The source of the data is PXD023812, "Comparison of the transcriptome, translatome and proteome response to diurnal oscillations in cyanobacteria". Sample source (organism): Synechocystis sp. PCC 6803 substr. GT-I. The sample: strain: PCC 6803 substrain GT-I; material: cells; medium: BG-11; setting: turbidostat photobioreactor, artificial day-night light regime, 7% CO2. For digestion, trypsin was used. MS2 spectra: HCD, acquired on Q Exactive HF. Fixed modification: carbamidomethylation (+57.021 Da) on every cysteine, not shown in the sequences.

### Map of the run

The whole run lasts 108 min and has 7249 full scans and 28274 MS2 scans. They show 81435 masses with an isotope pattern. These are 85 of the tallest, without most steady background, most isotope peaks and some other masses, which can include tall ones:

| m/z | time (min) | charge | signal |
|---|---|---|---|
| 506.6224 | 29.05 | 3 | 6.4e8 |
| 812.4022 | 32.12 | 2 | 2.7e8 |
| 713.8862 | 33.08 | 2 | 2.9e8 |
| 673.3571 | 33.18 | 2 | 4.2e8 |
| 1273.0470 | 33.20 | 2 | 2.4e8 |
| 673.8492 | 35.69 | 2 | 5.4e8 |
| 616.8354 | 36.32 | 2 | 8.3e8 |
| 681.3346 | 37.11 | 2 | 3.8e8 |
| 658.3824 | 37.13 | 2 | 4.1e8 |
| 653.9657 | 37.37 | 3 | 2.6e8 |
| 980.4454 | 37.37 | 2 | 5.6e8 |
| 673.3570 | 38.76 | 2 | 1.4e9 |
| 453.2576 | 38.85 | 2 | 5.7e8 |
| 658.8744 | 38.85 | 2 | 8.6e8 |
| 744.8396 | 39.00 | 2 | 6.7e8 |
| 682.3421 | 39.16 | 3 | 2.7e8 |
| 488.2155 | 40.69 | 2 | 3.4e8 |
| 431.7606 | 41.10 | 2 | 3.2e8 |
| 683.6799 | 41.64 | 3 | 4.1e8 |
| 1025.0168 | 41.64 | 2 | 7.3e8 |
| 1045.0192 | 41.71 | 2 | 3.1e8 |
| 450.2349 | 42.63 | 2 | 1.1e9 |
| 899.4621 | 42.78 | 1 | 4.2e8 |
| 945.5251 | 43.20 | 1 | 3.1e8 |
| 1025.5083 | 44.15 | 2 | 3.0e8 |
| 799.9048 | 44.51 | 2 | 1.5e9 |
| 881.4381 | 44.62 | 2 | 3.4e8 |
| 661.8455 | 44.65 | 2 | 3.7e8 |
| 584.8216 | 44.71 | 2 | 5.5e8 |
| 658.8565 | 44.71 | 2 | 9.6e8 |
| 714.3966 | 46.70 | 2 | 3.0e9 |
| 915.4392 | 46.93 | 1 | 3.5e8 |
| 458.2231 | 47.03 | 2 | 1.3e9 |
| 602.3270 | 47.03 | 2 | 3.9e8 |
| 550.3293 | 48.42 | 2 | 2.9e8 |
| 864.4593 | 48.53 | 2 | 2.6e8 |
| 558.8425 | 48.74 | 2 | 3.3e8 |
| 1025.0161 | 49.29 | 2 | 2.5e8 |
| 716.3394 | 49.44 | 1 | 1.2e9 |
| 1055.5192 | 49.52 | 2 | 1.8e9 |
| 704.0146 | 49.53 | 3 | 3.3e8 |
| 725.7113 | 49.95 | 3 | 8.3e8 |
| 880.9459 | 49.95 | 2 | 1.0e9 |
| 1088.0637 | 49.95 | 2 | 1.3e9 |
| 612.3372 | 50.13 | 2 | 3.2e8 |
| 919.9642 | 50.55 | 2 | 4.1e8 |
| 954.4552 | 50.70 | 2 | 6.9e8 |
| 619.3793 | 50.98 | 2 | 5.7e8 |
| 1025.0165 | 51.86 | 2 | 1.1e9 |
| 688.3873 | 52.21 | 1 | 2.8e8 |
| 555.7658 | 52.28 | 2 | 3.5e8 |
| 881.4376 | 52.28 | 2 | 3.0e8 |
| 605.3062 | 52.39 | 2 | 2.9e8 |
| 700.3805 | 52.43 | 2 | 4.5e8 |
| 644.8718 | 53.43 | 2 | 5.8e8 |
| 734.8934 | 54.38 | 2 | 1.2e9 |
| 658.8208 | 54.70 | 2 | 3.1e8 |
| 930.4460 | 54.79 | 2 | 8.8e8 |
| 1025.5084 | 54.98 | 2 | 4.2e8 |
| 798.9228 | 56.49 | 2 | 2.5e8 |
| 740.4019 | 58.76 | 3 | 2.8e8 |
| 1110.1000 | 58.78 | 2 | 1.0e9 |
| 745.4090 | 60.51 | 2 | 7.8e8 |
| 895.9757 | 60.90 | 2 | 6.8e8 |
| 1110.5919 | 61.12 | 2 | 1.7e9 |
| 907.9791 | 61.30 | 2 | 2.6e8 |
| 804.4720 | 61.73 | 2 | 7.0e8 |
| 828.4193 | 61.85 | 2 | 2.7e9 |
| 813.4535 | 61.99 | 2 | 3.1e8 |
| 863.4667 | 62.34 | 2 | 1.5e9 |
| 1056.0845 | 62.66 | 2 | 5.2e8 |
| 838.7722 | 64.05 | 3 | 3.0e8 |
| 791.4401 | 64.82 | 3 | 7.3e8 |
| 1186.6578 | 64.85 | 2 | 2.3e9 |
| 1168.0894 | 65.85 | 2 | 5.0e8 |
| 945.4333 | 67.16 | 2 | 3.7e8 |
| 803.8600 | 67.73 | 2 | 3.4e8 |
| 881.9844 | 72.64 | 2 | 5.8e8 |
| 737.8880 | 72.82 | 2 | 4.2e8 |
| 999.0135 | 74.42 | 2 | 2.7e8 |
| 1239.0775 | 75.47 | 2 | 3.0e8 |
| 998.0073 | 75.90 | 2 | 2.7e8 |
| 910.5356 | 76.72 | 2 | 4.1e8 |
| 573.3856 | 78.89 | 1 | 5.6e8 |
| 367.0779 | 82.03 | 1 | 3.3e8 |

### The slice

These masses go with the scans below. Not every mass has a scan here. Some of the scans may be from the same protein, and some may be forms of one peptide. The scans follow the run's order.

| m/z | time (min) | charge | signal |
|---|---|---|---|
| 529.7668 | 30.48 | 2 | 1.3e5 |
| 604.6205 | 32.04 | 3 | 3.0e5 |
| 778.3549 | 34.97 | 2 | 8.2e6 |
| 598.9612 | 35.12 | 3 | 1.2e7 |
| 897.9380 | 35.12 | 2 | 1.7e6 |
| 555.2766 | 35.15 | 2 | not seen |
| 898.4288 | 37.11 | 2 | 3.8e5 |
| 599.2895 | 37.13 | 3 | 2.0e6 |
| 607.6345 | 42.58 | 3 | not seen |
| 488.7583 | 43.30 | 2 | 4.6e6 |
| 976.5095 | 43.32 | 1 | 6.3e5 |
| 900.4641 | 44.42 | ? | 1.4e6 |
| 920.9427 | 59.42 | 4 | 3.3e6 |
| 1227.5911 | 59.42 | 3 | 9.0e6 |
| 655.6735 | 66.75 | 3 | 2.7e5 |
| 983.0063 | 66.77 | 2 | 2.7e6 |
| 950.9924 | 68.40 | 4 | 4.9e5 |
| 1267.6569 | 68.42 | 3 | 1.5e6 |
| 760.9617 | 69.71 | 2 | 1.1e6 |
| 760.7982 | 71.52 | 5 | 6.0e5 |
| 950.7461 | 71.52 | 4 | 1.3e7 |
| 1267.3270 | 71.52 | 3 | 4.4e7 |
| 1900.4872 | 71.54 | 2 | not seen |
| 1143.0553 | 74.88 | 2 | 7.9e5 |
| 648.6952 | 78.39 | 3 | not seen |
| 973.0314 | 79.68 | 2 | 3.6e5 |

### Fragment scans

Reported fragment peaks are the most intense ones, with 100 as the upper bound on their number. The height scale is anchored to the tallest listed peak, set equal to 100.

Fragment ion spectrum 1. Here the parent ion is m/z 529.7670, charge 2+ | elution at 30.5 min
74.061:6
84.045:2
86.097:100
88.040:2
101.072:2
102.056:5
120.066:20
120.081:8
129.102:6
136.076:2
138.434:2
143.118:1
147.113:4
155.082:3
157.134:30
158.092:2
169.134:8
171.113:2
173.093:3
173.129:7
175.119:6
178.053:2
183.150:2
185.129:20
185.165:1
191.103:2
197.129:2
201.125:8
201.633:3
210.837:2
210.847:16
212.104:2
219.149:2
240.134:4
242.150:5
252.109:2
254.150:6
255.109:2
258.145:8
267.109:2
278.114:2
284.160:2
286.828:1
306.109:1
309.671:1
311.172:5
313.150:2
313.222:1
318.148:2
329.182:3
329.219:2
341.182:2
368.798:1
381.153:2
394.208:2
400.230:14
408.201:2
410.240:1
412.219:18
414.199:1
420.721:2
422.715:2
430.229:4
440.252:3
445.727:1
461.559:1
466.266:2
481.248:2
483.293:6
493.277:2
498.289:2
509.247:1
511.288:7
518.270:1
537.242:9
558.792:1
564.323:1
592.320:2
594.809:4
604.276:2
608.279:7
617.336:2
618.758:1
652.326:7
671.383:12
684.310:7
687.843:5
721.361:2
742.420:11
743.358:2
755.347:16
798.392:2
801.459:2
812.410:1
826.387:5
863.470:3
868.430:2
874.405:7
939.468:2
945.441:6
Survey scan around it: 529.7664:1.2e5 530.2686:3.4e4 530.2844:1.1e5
Explained peaks:
74.061 immonium T
84.045 immonium E-H2O
86.097 immonium L/I
102.056 y1-H2O
120.066 y1
120.081 immonium F
157.134 a2
173.093 y2-H2O
185.129 b2
191.103 y2
242.150 b3
252.109 internal-NH
267.109 internal-HE
381.153 internal-NHE
408.201 internal-GVNH
564.323 a6
592.320 b6
604.276 y5
721.361 b7
868.430 b8
874.405 y8
939.468 b9
945.441 y9
Top candidate: IAGVNHEFAT (confidence 99%)
Protein: DNA-directed RNA polymerase subunit alpha (rpoA, P73297)

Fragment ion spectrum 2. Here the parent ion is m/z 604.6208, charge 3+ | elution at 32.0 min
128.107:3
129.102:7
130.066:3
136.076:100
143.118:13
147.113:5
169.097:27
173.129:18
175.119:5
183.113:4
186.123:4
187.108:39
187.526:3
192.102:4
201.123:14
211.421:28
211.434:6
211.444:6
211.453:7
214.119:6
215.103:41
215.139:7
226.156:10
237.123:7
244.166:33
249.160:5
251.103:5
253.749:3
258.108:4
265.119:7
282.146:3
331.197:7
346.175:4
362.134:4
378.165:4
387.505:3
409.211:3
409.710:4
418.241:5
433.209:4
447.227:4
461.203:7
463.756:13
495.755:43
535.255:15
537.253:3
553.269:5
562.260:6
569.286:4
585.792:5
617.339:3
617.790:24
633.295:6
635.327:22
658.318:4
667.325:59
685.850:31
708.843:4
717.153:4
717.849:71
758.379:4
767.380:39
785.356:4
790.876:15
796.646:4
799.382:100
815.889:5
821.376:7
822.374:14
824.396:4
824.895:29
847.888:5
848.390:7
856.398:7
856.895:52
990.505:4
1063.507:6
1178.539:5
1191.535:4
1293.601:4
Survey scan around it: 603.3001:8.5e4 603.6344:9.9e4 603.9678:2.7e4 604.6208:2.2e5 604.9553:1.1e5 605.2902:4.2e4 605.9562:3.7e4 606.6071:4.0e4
Explained peaks:
129.102 y1-H2O
136.076 immonium Y
147.113 y1
173.129 internal-TV-CO
183.113 internal-TV-H2O
187.108 a2
201.123 internal-TV
215.103 b2
226.156 y2-H2O
237.123 internal-YT-CO
244.166 y2
265.119 internal-YT
331.197 y3
378.165 b3
461.203 b4-H2O
463.756 y9-CH4SO 2+
495.755 y9 2+
535.255 y5
553.269 y10 2+
585.792 y11-CH4SO 2+
617.790 y11 2+
635.327 y12-CH4SO 2+
658.318 y12-H2O 2+
667.325 y12 2+
685.850 y13-CH4SO 2+
708.843 y13-H2O 2+
717.849 y13 2+
767.380 y14-CH4SO 2+
799.382 y14 2+
824.895 y15-CH4SO 2+
847.888 y15-H2O 2+
848.390 y15-H2O 2+ isotope
856.895 y15 2+
990.505 y9
Top candidate: VN(deam)YTVEDIRADGM(ox)SPK (confidence 99%)
Protein: DNA-directed RNA polymerase subunit alpha (rpoA, P73297)

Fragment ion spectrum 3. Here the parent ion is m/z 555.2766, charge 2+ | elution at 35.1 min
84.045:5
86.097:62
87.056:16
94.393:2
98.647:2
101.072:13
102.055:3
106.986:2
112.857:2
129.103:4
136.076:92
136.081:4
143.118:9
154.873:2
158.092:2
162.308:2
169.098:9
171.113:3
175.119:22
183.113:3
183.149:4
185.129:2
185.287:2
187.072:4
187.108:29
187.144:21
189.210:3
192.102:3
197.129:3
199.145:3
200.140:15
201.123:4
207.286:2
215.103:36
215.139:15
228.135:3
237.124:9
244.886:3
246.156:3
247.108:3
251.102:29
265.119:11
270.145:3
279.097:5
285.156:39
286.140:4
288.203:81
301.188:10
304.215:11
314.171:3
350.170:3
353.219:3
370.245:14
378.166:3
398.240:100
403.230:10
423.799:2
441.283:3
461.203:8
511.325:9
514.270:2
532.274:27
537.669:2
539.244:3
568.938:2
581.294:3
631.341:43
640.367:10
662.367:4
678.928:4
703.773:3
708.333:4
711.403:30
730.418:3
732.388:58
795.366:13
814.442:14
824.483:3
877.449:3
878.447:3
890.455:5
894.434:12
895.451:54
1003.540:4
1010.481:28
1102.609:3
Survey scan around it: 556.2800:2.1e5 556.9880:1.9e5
Compared with scan 2, the neutral mass is about 702.30 Da lighter. The peaks in common include scan 2's b2 and b3. Moved by the same mass: that scan's y9 to 288.203 (y2 here).
Explained peaks:
84.045 immonium E-H2O
86.097 immonium L/I
102.055 immonium E
136.076 immonium Y
158.092 y1-NH3
175.119 y1
183.113 internal-TV-H2O
187.108 a2
201.123 internal-TV
215.103 b2
237.124 internal-YT-CO
247.108 internal-YT-H2O
251.102 internal-N(deam)Y-CO
265.119 internal-YT
279.097 internal-N(deam)Y
288.203 y2
350.170 a3
378.166 b3
403.230 y3
461.203 b4-H2O
532.274 y4
631.341 y5
732.388 y6
877.449 y7-H2O
878.447 y7-H2O isotope
895.451 y7
1010.481 y8
Top candidate: VN(deam)YTVEDIR (confidence 99%)
Protein: DNA-directed RNA polymerase subunit alpha (rpoA, P73297)

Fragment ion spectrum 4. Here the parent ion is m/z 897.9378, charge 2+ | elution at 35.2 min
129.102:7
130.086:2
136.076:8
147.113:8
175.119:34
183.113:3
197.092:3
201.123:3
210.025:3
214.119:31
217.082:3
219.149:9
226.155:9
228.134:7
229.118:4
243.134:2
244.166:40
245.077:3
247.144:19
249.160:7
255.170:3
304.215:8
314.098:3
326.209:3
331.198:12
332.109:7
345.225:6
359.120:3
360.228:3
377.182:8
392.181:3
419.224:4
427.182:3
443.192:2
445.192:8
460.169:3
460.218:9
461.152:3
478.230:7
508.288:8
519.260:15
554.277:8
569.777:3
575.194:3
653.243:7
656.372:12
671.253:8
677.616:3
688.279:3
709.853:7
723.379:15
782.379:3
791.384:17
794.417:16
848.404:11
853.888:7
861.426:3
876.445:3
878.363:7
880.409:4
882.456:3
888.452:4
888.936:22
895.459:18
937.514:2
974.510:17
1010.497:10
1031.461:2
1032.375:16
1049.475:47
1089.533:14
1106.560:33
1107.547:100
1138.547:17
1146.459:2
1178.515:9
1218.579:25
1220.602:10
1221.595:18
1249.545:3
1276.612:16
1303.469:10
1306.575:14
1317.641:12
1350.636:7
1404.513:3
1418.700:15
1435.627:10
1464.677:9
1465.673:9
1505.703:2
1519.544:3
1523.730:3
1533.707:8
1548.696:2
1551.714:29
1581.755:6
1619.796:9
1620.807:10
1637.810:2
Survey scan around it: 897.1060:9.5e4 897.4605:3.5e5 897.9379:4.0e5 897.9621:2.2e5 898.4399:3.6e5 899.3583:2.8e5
Relative to scan 2, the neutral mass is about 16.98 Da lighter. Shared peaks include that scan's y1, y2 and y3. Shifted by that mass, divided by the ion's charge: that scan's y15 2+ to 848.404.
Explained peaks:
129.102 y1-H2O
130.086 y1-NH3
136.076 immonium Y
147.113 y1
197.092 b2-NH3
214.119 b2
226.155 y2-H2O
244.166 y2
331.198 y3
377.182 b3
445.192 internal-TVED
460.218 b4-H2O
478.230 b4
519.260 y5
709.853 y13 2+
782.379 y14-H2O 2+
791.384 y14 2+
848.404 y15 2+
861.426 y8
888.936 precursor-H2O 2+
974.510 y9
1089.533 y10
1218.579 y11
1276.612 b11
1317.641 y12
1418.700 y13
1464.677 b13
1465.673 b13 isotope
1533.707 b14-H2O
1551.714 b14
1581.755 y14
Top candidate: VNYTVEDIRADGMSPK (confidence 99%)
Protein: DNA-directed RNA polymerase subunit alpha (rpoA, P73297)
Another precursor seems to contribute: VFLEGAEPSTTEDGSQK/2 at m/z 897.92, with b2 247.144, b3 360.228, y4 419.224, y10 1049.475, y11 1178.515, y13 1306.575, y14 1435.627, y15 1548.696

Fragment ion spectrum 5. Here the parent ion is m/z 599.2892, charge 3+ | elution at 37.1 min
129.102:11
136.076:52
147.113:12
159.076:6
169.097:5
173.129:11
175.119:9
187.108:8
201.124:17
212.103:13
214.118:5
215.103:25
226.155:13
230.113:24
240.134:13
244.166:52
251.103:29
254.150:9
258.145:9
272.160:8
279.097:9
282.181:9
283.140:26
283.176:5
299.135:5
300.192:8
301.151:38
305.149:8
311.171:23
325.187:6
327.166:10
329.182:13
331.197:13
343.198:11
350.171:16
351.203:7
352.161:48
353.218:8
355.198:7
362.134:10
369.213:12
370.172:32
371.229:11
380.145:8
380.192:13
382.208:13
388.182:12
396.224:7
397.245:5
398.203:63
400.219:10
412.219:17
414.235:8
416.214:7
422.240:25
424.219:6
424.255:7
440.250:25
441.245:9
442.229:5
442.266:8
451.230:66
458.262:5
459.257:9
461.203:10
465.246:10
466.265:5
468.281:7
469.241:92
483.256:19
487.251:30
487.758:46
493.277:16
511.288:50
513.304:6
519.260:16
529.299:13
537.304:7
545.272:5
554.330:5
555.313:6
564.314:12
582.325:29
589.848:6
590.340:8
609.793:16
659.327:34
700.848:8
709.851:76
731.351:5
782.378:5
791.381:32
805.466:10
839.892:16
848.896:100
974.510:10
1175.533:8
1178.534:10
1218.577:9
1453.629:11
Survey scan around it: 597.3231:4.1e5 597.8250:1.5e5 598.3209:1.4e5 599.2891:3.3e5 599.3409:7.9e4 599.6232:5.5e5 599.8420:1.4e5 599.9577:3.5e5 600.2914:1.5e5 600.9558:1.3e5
Compared with scan 4, the neutral mass is about 0.98 Da heavier. Shared peaks include that scan's y1, y2, y3, y5, y9, y11, y13 2+ and y14 2+. Moved by the same mass, divided by the ion's charge: that scan's b2 to 215.103, y15 2+ to 848.896.
Explained peaks:
129.102 y1-H2O
136.076 immonium Y
147.113 y1
187.108 a2
215.103 b2
226.155 y2-H2O
244.166 y2
331.197 y3
350.171 a3
362.134 internal-N(deam)YT-H2O
380.145 internal-N(deam)YT
461.203 b4-H2O
487.758 y9 2+
519.260 y5
545.272 y10 2+
609.793 y11 2+
659.327 y12 2+
700.848 y13-H2O 2+
709.851 y13 2+
782.378 y14-H2O 2+
791.381 y14 2+
839.892 y15-H2O 2+
848.896 y15 2+
974.510 y9
1218.577 y11
Top candidate: VN(deam)YTVEDIRADGMSPK (confidence 99%)
Protein: DNA-directed RNA polymerase subunit alpha (rpoA, P73297)

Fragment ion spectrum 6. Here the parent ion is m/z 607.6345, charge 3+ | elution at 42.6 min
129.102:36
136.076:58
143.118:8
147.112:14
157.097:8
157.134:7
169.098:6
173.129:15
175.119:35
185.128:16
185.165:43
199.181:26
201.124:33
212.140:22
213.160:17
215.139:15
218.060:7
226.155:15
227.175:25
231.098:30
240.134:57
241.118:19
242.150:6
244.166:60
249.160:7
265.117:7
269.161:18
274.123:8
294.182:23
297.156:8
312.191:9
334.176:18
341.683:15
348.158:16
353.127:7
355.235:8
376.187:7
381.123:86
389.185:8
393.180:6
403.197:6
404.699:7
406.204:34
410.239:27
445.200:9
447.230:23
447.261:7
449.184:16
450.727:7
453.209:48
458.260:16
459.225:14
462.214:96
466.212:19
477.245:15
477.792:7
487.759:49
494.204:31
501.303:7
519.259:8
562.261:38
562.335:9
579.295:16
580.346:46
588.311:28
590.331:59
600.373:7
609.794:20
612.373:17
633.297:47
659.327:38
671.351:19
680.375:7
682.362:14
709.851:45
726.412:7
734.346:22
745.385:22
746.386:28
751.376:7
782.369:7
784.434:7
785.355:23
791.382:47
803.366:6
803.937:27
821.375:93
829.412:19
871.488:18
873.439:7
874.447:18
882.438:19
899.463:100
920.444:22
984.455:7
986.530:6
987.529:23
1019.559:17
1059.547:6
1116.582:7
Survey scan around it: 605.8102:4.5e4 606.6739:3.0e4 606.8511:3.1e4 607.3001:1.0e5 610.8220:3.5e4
Against scan 4, the neutral mass is about 26.02 Da heavier. Recurring here: scan 4's y1, y2, y5, y13 2+ and y14 2+. Shifted by that mass: that scan's b2 to 240.134, b3 to 403.197.
Explained peaks:
129.102 y1-H2O
136.076 immonium Y
147.112 y1
157.097 y3-H2O 2+
212.140 a2
226.155 y2-H2O
240.134 b2
244.166 y2
403.197 b3
487.759 y9 2+
519.259 y5
609.794 y11 2+
659.327 y12 2+
709.851 y13 2+
791.382 y14 2+
Top candidate: (+26)-VNYTVEDIRADGMSPK (confidence 85%)
Protein: DNA-directed RNA polymerase subunit alpha (rpoA, P73297)

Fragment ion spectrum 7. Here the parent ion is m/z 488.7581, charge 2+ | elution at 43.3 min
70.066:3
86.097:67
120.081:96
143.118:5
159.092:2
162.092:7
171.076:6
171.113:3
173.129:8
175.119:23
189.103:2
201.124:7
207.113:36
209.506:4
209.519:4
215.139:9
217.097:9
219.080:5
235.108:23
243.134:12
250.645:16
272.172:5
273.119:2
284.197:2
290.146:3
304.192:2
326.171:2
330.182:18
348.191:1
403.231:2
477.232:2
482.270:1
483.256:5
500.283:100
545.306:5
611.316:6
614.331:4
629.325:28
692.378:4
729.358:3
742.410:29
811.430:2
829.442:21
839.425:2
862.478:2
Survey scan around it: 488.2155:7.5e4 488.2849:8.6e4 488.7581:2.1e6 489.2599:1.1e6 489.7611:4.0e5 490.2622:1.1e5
Explained peaks:
70.066 immonium P
86.097 immonium L/I
120.081 immonium F
173.129 internal-SL-CO
175.119 y1
201.124 internal-SL
207.113 a2
215.139 internal-LE-CO
217.097 b2-H2O
235.108 b2
243.134 internal-LE
250.645 y4 2+
273.119 y2-NH3
290.146 y2
326.171 internal-PLD
330.182 b3-H2O
348.191 b3
403.231 y3
477.232 b4
482.270 y4-H2O
483.256 y4-NH3
500.283 y4
611.316 y5-H2O
629.325 y5
742.410 y6
811.430 y7-H2O
829.442 y7
Top candidate: FSLEPLDR (confidence 99%)
Protein: DNA-directed RNA polymerase subunit alpha (rpoA, P73297)

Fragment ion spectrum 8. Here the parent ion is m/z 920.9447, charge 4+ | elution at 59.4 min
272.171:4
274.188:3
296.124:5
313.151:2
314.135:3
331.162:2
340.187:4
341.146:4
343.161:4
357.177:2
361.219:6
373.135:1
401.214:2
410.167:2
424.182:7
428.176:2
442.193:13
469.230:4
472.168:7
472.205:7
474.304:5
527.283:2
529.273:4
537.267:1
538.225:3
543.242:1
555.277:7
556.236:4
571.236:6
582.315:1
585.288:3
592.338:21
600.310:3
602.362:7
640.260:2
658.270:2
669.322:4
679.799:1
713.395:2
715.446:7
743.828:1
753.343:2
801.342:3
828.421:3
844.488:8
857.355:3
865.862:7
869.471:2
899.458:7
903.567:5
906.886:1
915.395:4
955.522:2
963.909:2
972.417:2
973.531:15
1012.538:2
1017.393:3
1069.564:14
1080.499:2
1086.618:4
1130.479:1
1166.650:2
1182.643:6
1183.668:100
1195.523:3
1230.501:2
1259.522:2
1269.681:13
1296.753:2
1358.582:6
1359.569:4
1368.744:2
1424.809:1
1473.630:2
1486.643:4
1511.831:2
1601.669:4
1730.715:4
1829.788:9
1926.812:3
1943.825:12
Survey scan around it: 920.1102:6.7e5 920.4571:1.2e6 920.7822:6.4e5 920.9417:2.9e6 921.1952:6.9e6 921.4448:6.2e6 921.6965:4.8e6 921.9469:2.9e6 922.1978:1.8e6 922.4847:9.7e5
Explained peaks:
274.188 y2
296.124 internal-PES-H2O
314.135 internal-PES
340.187 internal-PIE
341.146 internal-NPE
343.161 b3
357.177 internal-LNE
361.219 y3
373.135 internal-QDE
428.176 internal-NPES
442.193 internal-PESQ
469.230 internal-PIEE
472.205 b4
474.304 y4
555.277 internal-PESQI
582.315 internal-PIEEL
585.288 b5
592.338 y10 2+
602.362 y5
679.799 b12 2+
715.446 y6
743.828 b13 2+
801.342 b14 2+
844.488 y7
857.355 b15-NH3 2+
865.862 b15 2+
869.471 y15 2+
906.886 b16-NH3 2+
915.395 b16 2+
955.522 y8-H2O
963.909 b17-NH3 2+
972.417 b17 2+
973.531 y8
1080.499 b10
1086.618 y9
1166.650 y10-NH3
1183.668 y10
1195.523 b11
1296.753 y11
1358.582 b12
1424.809 y12
1486.643 b13
1511.831 y13
1601.669 b14
1730.715 b15
1829.788 b16
1926.812 b17-NH3
1943.825 b17
Top candidate: DLNELEAAHSDYQDEVNPESQIPIEELQLSVR (confidence 99%)
Protein: DNA-directed RNA polymerase subunit alpha (rpoA, P73297)

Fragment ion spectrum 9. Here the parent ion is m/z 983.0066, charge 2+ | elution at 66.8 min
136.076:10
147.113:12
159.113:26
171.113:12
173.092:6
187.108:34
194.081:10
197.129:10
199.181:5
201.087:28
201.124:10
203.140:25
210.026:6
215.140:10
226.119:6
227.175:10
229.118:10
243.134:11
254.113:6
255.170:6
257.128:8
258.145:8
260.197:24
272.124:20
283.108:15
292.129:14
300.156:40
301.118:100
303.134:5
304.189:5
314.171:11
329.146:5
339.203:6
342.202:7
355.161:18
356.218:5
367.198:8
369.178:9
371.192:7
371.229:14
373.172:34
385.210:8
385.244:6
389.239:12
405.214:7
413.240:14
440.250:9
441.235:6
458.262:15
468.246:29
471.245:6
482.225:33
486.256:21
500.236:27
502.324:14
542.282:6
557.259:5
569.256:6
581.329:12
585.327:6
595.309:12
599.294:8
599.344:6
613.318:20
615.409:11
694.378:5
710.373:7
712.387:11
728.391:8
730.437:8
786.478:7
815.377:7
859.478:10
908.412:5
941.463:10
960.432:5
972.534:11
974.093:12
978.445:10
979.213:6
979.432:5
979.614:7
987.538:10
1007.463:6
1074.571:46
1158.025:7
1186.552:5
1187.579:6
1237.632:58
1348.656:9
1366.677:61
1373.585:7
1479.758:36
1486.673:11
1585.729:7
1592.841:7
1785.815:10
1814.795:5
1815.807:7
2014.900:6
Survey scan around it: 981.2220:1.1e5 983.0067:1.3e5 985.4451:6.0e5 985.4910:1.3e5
Explained peaks:
136.076 immonium Y
147.113 y1
159.113 a2
171.113 internal-VA
187.108 b2
199.181 internal-LL-CO
201.124 internal-DL-CO
215.140 internal-LE-CO
227.175 internal-LL
229.118 internal-DL
243.134 internal-LE
258.145 b3
260.197 y2
300.156 internal-ADL
342.202 internal-DLL
355.161 b4-H2O
356.218 internal-LLE
371.229 y3-H2O
373.172 b4
389.239 y3
413.240 internal-ADLL
458.262 a5
468.246 b5-H2O
471.245 internal-DLLE
486.256 b5
502.324 y4
581.329 b6-H2O
599.344 b6
615.409 y5
710.373 b7-H2O
730.437 y6
859.478 y7
987.538 y8
1074.571 y9
1237.632 y10
1348.656 y11-H2O
1366.677 y11
1479.758 y12
1592.841 y13
Top candidate: SVADLLEYSQEDLLEIK (confidence 99%)
Protein: DNA-directed RNA polymerase subunit alpha (rpoA, P73297)

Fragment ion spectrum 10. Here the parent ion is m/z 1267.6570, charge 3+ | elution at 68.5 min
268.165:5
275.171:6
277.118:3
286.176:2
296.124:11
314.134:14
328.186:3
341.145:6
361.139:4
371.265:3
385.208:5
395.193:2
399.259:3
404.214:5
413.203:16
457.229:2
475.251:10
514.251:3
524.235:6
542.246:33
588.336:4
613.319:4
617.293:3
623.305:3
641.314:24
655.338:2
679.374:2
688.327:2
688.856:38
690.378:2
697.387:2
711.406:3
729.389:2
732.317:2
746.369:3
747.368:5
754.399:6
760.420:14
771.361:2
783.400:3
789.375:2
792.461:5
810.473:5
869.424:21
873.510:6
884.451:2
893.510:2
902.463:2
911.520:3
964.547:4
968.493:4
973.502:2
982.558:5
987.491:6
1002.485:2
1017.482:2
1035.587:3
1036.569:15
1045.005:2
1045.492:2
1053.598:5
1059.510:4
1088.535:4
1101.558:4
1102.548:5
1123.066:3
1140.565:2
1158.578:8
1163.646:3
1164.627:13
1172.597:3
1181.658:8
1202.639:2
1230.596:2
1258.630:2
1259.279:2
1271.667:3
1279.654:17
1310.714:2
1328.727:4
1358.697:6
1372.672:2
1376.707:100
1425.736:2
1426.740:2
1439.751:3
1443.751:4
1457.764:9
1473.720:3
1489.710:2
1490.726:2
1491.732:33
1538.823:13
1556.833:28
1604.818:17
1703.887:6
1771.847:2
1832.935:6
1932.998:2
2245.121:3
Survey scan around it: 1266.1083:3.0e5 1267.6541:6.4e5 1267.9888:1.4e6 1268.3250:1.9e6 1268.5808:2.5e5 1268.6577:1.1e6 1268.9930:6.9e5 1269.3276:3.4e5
Explained peaks:
268.165 b3-H2O
275.171 y3
277.118 internal-FE
286.176 b3
296.124 internal-PSE-H2O
314.134 internal-PSE
328.186 internal-VEV
341.145 internal-PN(deam)Q
371.265 a4
399.259 b4
404.214 y4
413.203 internal-EVPS
457.229 internal-EVEV
475.251 y5
542.246 internal-PSEVE
588.336 y6
617.293 internal-PN(deam)QYI
641.314 internal-PSEVEV
688.327 internal-PN(deam)QYIA
688.856 y13 2+
711.406 b8
746.369 y14 2+
760.420 y8
792.461 b9-H2O
810.473 b9
873.510 y9
893.510 b10-H2O
911.520 b10
964.547 b11-H2O
982.558 b11
1035.587 b12-H2O
1036.569 y10
1053.598 b12
1123.066 y21 2+
1163.646 b13-H2O
1164.627 y11
1172.597 y22 2+
1181.658 b13
1279.654 y12
1310.714 b14-H2O
1328.727 b14
1358.697 y13-H2O
1376.707 y13
1439.751 b15-H2O
1457.764 b15
1473.720 y14-H2O
1491.732 y14
1538.823 b16-H2O
1556.833 b16
1604.818 y15
1703.887 y16
1832.935 y17
2245.121 y21
Top candidate: LTAIGPGTVTAAQFEVPSEVEVIDPN(deam)QYIATLAEGAK (confidence 98%)
Protein: DNA-directed RNA polymerase subunit alpha (rpoA, P73297)

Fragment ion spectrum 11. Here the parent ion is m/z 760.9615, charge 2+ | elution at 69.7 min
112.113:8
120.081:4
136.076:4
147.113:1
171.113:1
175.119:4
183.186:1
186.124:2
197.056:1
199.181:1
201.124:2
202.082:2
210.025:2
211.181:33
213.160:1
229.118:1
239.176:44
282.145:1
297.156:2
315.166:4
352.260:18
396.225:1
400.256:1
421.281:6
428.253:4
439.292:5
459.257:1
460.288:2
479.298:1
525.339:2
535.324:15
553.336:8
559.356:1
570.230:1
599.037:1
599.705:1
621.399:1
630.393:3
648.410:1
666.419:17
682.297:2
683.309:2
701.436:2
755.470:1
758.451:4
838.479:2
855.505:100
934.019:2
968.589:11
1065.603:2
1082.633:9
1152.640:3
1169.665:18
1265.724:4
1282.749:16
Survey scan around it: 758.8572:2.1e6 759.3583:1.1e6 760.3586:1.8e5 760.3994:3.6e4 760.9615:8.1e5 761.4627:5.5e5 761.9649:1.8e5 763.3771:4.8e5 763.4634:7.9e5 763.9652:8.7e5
Explained peaks:
171.113 internal-AV
175.119 y1
201.124 internal-LS
202.082 internal-SN
211.181 a2
239.176 b2
297.156 internal-PGAA
315.166 internal-LSN
352.260 b3
396.225 internal-PGAAV
421.281 b4-H2O
428.253 y9 2+
439.292 b4
460.288 y4
525.339 a5
535.324 b5-H2O
553.336 b5
559.356 y5
630.393 y6
648.410 b6-H2O
666.419 b6
701.436 y7
758.451 y8
838.479 y9-NH3
855.505 y9
968.589 y10
1065.603 y11-NH3
1082.633 y11
1152.640 y12-NH3
1169.665 y12
1265.724 y13-NH3
1282.749 y13
Top candidate: (+26)-VLLSNLPGAAVTAIR (confidence 85%)
Protein: DNA-directed RNA polymerase subunit alpha (rpoA, P73297)

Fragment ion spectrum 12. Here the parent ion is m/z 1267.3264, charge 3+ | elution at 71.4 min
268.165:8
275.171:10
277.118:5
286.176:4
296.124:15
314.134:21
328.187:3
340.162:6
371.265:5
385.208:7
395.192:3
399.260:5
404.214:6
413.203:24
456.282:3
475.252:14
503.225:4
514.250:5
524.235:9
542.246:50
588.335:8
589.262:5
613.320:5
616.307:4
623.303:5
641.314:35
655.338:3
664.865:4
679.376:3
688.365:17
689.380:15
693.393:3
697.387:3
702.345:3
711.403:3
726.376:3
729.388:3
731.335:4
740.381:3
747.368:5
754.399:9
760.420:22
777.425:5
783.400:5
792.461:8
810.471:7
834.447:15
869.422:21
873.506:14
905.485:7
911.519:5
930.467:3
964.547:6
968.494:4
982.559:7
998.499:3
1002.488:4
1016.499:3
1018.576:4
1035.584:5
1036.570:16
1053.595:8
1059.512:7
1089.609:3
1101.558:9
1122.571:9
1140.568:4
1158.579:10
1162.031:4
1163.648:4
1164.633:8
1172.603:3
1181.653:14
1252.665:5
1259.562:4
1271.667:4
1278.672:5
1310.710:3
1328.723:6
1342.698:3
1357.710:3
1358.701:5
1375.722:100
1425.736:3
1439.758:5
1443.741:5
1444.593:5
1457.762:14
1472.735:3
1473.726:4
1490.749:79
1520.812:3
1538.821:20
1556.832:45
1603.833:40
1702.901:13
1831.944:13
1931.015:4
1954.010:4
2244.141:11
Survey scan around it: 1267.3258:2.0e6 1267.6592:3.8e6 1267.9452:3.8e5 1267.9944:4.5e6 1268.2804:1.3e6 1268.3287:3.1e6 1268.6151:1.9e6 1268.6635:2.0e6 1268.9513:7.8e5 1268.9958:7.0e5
Relative to scan 10, this peptide measures about 0.99 Da lighter. Recurring here: scan 10's y3, y4, y5, y6, y8, y9, y10 and y11. Moved by the same mass, divided by the ion's charge: that scan's y12 to 1278.672, y13 to 1375.722, y13 2+ to 688.365, y14 to 1490.749, y15 to 1603.833.
Explained peaks:
268.165 b3-H2O
275.171 y3
277.118 internal-FE
286.176 b3
296.124 internal-PSE-H2O
314.134 internal-PSE
328.187 internal-VEV
340.162 internal-PNQ
371.265 a4
399.260 b4
404.214 y4
413.203 internal-EVPS
456.282 b5
475.252 y5
503.225 internal-PNQY
542.246 internal-PSEVE
588.335 y6
616.307 internal-PNQYI
641.314 internal-PSEVEV
688.365 y13 2+
689.380 y7
693.393 b8-H2O
711.403 b8
760.420 y8
792.461 b9-H2O
810.471 b9
873.506 y9
911.519 b10
964.547 b11-H2O
982.559 b11
1035.584 b12-H2O
1036.570 y10
1053.595 b12
1122.571 y21 2+
1163.648 b13-H2O
1164.633 y11
1181.653 b13
1278.672 y12
1310.710 b14-H2O
1328.723 b14
1357.710 y13-H2O
1358.701 y13-NH3
1375.722 y13
1439.758 b15-H2O
1457.762 b15
1472.735 y14-H2O
1473.726 y14-NH3
1490.749 y14
1538.821 b16-H2O
1556.832 b16
1603.833 y15
1702.901 y16
1831.944 y17
1931.015 y18
2244.141 y21
Top candidate: LTAIGPGTVTAAQFEVPSEVEVIDPNQYIATLAEGAK (confidence 99%)
Protein: DNA-directed RNA polymerase subunit alpha (rpoA, P73297)

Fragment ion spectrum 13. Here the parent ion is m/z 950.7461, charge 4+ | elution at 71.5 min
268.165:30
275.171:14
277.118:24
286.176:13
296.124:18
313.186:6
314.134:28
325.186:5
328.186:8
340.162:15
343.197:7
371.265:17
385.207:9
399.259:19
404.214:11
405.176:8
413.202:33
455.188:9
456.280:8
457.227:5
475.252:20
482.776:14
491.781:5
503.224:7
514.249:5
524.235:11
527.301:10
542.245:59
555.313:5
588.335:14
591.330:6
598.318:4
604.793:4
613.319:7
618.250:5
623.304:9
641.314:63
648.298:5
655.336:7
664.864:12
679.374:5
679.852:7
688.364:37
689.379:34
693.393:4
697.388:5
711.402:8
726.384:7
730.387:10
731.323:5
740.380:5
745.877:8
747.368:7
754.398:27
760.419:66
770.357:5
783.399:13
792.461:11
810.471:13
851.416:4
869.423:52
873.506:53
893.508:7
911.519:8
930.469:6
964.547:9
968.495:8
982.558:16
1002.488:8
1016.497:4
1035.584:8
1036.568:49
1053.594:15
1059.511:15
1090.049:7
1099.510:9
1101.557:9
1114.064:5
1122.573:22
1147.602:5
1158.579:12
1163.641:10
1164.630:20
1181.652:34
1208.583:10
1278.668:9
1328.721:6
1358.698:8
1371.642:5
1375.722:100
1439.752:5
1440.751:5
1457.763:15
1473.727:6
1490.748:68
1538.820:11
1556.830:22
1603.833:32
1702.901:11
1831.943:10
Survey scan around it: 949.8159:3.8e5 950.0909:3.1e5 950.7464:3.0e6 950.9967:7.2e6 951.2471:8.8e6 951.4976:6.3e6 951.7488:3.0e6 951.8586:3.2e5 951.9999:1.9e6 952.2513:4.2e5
The same neutral mass as scan 12, at another charge and at about the same time. Recurring here: scan 12's y12, y13, y13 2+, y14, y15, y16, y17 and y21 2+.
Explained peaks:
268.165 b3-H2O
275.171 y3
277.118 internal-FE
286.176 b3
296.124 internal-PSE-H2O
314.134 internal-PSE
325.186 internal-IGPG
328.186 internal-VEV
340.162 internal-PNQ
343.197 internal-TAIG
371.265 a4
399.259 b4
404.214 y4
405.176 internal-QFE
413.202 internal-EVPS
455.188 internal-DPNQ
456.280 b5
457.227 internal-EVEV
475.252 y5
503.224 internal-PNQY
542.245 internal-PSEVE
588.335 y6
641.314 internal-PSEVEV
679.852 y13-NH3 2+
688.364 y13 2+
689.379 y7
693.393 b8-H2O
711.402 b8
745.877 y14 2+
760.419 y8
792.461 b9-H2O
810.471 b9
873.506 y9
893.508 b10-H2O
911.519 b10
964.547 b11-H2O
982.558 b11
1035.584 b12-H2O
1036.568 y10
1053.594 b12
1114.064 y21-NH3 2+
1122.573 y21 2+
1147.602 y11-NH3
1163.641 b13-H2O
1164.630 y11
1181.652 b13
1278.668 y12
1328.721 b14
1358.698 y13-NH3
1375.722 y13
1439.752 b15-H2O
1440.751 b15-H2O isotope
1457.763 b15
1473.727 y14-NH3
1490.748 y14
1538.820 b16-H2O
1556.830 b16
1603.833 y15
1702.901 y16
1831.943 y17
Top candidate: LTAIGPGTVTAAQFEVPSEVEVIDPNQYIATLAEGAK (confidence 99%)
Protein: DNA-directed RNA polymerase subunit alpha (rpoA, P73297)

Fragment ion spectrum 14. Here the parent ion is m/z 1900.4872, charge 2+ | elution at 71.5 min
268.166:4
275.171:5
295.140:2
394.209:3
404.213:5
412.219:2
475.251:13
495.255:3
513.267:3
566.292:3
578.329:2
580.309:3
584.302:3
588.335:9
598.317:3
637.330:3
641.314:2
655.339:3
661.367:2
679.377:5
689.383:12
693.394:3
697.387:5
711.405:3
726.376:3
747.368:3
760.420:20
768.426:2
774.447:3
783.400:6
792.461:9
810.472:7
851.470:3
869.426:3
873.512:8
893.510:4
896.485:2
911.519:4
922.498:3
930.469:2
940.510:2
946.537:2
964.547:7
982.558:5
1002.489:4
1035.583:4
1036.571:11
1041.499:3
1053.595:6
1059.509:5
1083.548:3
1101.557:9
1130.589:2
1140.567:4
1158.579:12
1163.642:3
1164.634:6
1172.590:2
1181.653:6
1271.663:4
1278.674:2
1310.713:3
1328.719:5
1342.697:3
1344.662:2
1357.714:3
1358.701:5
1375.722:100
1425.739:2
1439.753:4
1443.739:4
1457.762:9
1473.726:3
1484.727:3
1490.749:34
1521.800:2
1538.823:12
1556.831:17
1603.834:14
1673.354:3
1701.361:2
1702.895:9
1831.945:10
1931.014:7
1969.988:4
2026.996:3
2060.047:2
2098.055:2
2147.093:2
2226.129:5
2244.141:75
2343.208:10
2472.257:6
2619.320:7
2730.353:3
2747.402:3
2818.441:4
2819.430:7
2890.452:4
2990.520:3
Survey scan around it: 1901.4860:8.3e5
The same neutral mass as scan 12, in a different charge state and at about the same time. Shared peaks include that scan's y12, y13, y14, y15, y16, y17, y18 and y21.
Explained peaks:
268.166 b3-H2O
275.171 y3
404.213 y4
475.251 y5
588.335 y6
641.314 internal-PSEVEV
689.383 y7
693.394 b8-H2O
711.405 b8
760.420 y8
792.461 b9-H2O
810.472 b9
873.512 y9
893.510 b10-H2O
911.519 b10
964.547 b11-H2O
982.558 b11
1035.583 b12-H2O
1036.571 y10
1053.595 b12
1163.642 b13-H2O
1164.634 y11
1181.653 b13
1278.674 y12
1310.713 b14-H2O
1328.719 b14
1357.714 y13-H2O
1358.701 y13-NH3
1375.722 y13
1439.753 b15-H2O
1457.762 b15
1473.726 y14-NH3
1490.749 y14
1538.823 b16-H2O
1556.831 b16
1603.834 y15
1701.361 y33 2+
1702.895 y16
1831.945 y17
1931.014 y18
2060.047 y19
2098.055 b21
2147.093 y20
2226.129 y21-H2O
2244.141 y21
2343.208 y22
2472.257 y23
2619.320 y24
2730.353 y25-NH3
2747.402 y25
2990.520 y28
Top candidate: LTAIGPGTVTAAQFEVPSEVEVIDPNQYIATLAEGAK (confidence 99%)
Protein: DNA-directed RNA polymerase subunit alpha (rpoA, P73297)

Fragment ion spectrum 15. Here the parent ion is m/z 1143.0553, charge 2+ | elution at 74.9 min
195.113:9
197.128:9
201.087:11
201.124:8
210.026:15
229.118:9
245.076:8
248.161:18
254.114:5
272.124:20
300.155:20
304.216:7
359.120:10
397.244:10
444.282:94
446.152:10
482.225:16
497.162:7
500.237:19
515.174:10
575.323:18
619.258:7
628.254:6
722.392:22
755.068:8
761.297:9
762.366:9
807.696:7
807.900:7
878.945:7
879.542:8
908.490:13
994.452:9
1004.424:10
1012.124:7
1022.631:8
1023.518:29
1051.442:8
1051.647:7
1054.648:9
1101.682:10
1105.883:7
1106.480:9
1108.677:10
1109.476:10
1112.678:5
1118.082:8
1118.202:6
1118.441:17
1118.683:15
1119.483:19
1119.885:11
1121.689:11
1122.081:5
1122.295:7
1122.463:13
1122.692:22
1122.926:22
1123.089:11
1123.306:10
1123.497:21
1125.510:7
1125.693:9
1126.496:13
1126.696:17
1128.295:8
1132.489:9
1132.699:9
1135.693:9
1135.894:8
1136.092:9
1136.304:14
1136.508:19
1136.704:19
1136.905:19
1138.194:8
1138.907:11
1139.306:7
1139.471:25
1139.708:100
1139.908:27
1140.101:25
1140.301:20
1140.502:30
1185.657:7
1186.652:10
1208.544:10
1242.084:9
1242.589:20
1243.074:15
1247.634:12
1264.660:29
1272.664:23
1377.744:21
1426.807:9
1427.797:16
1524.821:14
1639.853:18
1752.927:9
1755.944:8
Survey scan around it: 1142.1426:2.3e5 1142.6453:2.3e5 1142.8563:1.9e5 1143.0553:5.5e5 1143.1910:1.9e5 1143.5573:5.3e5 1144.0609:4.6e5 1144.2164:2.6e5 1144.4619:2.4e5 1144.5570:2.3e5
Explained peaks:
245.076 b2
248.161 y2
359.120 b3
444.282 y4
446.152 b4
515.174 b5-H2O
575.323 y5
628.254 b6-H2O
722.392 y6
761.297 b7
908.490 y8
1004.424 b9-NH3
1023.518 y9
1132.489 b10-NH3
1247.634 y11-NH3
1264.660 y11
1377.744 y12
1524.821 y13
1639.853 y14
1752.927 y15
Top candidate: DENSSLDFLQIDSVFMPVTK (confidence 99%)
Protein: DNA-directed RNA polymerase subunit alpha (rpoA, P73297)
Another precursor seems to contribute: EVGDLTFPLCQQYVDDILLVDTDDTCAAIK/3 at m/z 1143.22, with b2 229.118, b7 762.366, y9 994.452, y10 1109.476, y11 1208.544

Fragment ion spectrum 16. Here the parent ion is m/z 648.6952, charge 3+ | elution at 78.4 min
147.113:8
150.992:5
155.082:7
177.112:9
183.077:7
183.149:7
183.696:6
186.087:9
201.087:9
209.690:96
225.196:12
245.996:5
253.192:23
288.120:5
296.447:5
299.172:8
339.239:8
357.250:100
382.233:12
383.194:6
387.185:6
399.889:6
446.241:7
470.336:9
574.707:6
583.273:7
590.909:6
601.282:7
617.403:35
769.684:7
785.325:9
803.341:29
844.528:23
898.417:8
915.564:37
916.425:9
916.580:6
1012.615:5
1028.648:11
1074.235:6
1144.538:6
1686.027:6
Explained peaks:
147.113 y1
183.077 b2-H2O
186.087 internal-AN
201.087 b2
288.120 internal-SEA
299.172 internal-IAN
339.239 y3-H2O
357.250 y3
383.194 b4-H2O
387.185 internal-ASDI
446.241 internal-ANLF
470.336 y4
583.273 b6-H2O
601.282 b6
617.403 y5
785.325 b8-H2O
803.341 b8
844.528 y7
898.417 b9-H2O
915.564 y8
916.425 b9
1028.648 y9
Top candidate: EALSEASDIIANLFIPLK (confidence 99%)
Protein: DNA-directed RNA polymerase subunit alpha (rpoA, P73297)

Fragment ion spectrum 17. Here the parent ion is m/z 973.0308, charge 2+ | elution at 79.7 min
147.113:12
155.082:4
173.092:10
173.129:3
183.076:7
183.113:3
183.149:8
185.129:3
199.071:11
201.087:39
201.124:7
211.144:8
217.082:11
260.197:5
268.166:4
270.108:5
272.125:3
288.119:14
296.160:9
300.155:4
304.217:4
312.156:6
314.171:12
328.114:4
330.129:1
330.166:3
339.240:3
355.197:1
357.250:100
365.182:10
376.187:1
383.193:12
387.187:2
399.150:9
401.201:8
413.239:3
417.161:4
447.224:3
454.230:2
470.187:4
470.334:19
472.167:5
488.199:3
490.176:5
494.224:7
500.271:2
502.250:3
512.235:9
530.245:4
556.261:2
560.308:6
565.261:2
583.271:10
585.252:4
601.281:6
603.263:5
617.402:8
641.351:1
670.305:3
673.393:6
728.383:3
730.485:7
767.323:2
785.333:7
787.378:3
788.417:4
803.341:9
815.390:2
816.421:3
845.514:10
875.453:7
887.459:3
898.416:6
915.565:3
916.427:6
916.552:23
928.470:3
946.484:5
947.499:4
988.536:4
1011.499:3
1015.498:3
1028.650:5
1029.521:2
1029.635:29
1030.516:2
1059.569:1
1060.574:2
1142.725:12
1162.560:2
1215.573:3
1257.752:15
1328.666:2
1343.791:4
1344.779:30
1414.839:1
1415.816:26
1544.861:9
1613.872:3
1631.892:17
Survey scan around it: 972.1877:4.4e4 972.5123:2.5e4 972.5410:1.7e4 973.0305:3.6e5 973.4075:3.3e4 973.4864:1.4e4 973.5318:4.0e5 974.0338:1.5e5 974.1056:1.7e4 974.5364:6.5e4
Relative to scan 16, this peptide measures about 0.98 Da heavier. Recurring here: that scan's b2, b6, b8, b9, y1, y3, y4 and y5. Moved by the same mass: scan 16's y7 to 845.514, y8 to 916.552, y9 to 1029.635.
Explained peaks:
147.113 y1
173.092 a2
173.129 internal-LS-CO
183.076 b2-H2O
183.113 internal-LS-H2O
183.149 internal-IP-CO
185.129 internal-AL
199.071 internal-SE-H2O
201.087 b2
201.124 internal-LS
211.144 internal-IP
217.082 internal-SE
260.197 y2
270.108 internal-SEA-H2O
288.119 internal-SEA
296.160 b3-H2O
300.155 internal-IAN(deam)
312.156 internal-LSE-H2O
314.171 b3
330.166 internal-LSE
339.240 y3-H2O
357.250 y3
376.187 internal-N(deam)LF
383.193 b4-H2O
387.187 internal-ASDI
401.201 b4
413.239 internal-DIIA
447.224 internal-AN(deam)LF
470.334 y4
502.250 a5
512.235 b5-H2O
530.245 b5
583.271 b6-H2O
601.281 b6
617.402 y5
670.305 b7-H2O
730.485 y6
785.333 b8-H2O
803.341 b8
845.514 y7
898.416 b9-H2O
916.427 b9
916.552 y8
1011.499 b10-H2O
1029.635 y9
1142.725 y10
1215.573 b12
1257.752 y11
1328.666 b13
1344.779 y12
1415.816 y13
1544.861 y14
1613.872 y15-H2O
1631.892 y15
Top candidate: EALSEASDIIAN(deam)LFIPLK (confidence 99%)
Protein: DNA-directed RNA polymerase subunit alpha (rpoA, P73297)

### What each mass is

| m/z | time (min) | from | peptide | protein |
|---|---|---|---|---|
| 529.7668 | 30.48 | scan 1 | IAGVNHEFAT | rpoA |
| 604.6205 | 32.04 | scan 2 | VN(deam)YTVEDIRADGM(ox)SPK | rpoA |
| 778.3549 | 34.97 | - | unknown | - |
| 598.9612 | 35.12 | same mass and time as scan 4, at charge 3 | VNYTVEDIRADGMSPK | rpoA |
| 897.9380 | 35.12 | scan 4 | VNYTVEDIRADGMSPK | rpoA |
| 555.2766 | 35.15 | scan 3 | VN(deam)YTVEDIR | rpoA |
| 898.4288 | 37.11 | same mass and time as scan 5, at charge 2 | VN(deam)YTVEDIRADGMSPK | rpoA |
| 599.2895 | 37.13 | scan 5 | VN(deam)YTVEDIRADGMSPK | rpoA |
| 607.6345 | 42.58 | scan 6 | (+26)-VNYTVEDIRADGMSPK | rpoA |
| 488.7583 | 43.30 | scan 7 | FSLEPLDR | rpoA |
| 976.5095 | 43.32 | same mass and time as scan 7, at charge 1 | FSLEPLDR | rpoA |
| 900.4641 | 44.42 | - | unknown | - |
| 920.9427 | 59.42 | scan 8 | DLNELEAAHSDYQDEVNPESQIPIEELQLSVR | rpoA |
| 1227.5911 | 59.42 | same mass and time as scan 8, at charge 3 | DLNELEAAHSDYQDEVNPESQIPIEELQLSVR | rpoA |
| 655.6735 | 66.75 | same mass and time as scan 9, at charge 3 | SVADLLEYSQEDLLEIK | rpoA |
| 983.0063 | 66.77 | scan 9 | SVADLLEYSQEDLLEIK | rpoA |
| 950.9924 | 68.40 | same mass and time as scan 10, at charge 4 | LTAIGPGTVTAAQFEVPSEVEVIDPN(deam)QYIATLAEGAK | rpoA |
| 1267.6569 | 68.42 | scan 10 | LTAIGPGTVTAAQFEVPSEVEVIDPN(deam)QYIATLAEGAK | rpoA |
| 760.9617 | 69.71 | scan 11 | (+26)-VLLSNLPGAAVTAIR | rpoA |
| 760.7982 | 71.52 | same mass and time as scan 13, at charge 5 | LTAIGPGTVTAAQFEVPSEVEVIDPNQYIATLAEGAK | rpoA |
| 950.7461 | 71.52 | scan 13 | LTAIGPGTVTAAQFEVPSEVEVIDPNQYIATLAEGAK | rpoA |
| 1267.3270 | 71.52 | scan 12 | LTAIGPGTVTAAQFEVPSEVEVIDPNQYIATLAEGAK | rpoA |
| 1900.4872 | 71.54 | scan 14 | LTAIGPGTVTAAQFEVPSEVEVIDPNQYIATLAEGAK | rpoA |
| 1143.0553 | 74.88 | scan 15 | DENSSLDFLQIDSVFMPVTK | rpoA |
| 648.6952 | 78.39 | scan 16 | EALSEASDIIANLFIPLK | rpoA |
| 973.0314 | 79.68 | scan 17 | EALSEASDIIAN(deam)LFIPLK | rpoA |

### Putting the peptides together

- Scans 1, 2, 3, 4, 5, 6, 7, 8, 9, 10, 11, 12, 13, 14, 15, 16 and 17: 10 peptides of DNA-directed RNA polymerase subunit alpha (rpoA, P73297). These scans cover residues 23-30, 43-67, 99-135, 156-191, 208-257 and 269-285 of its 314 residues.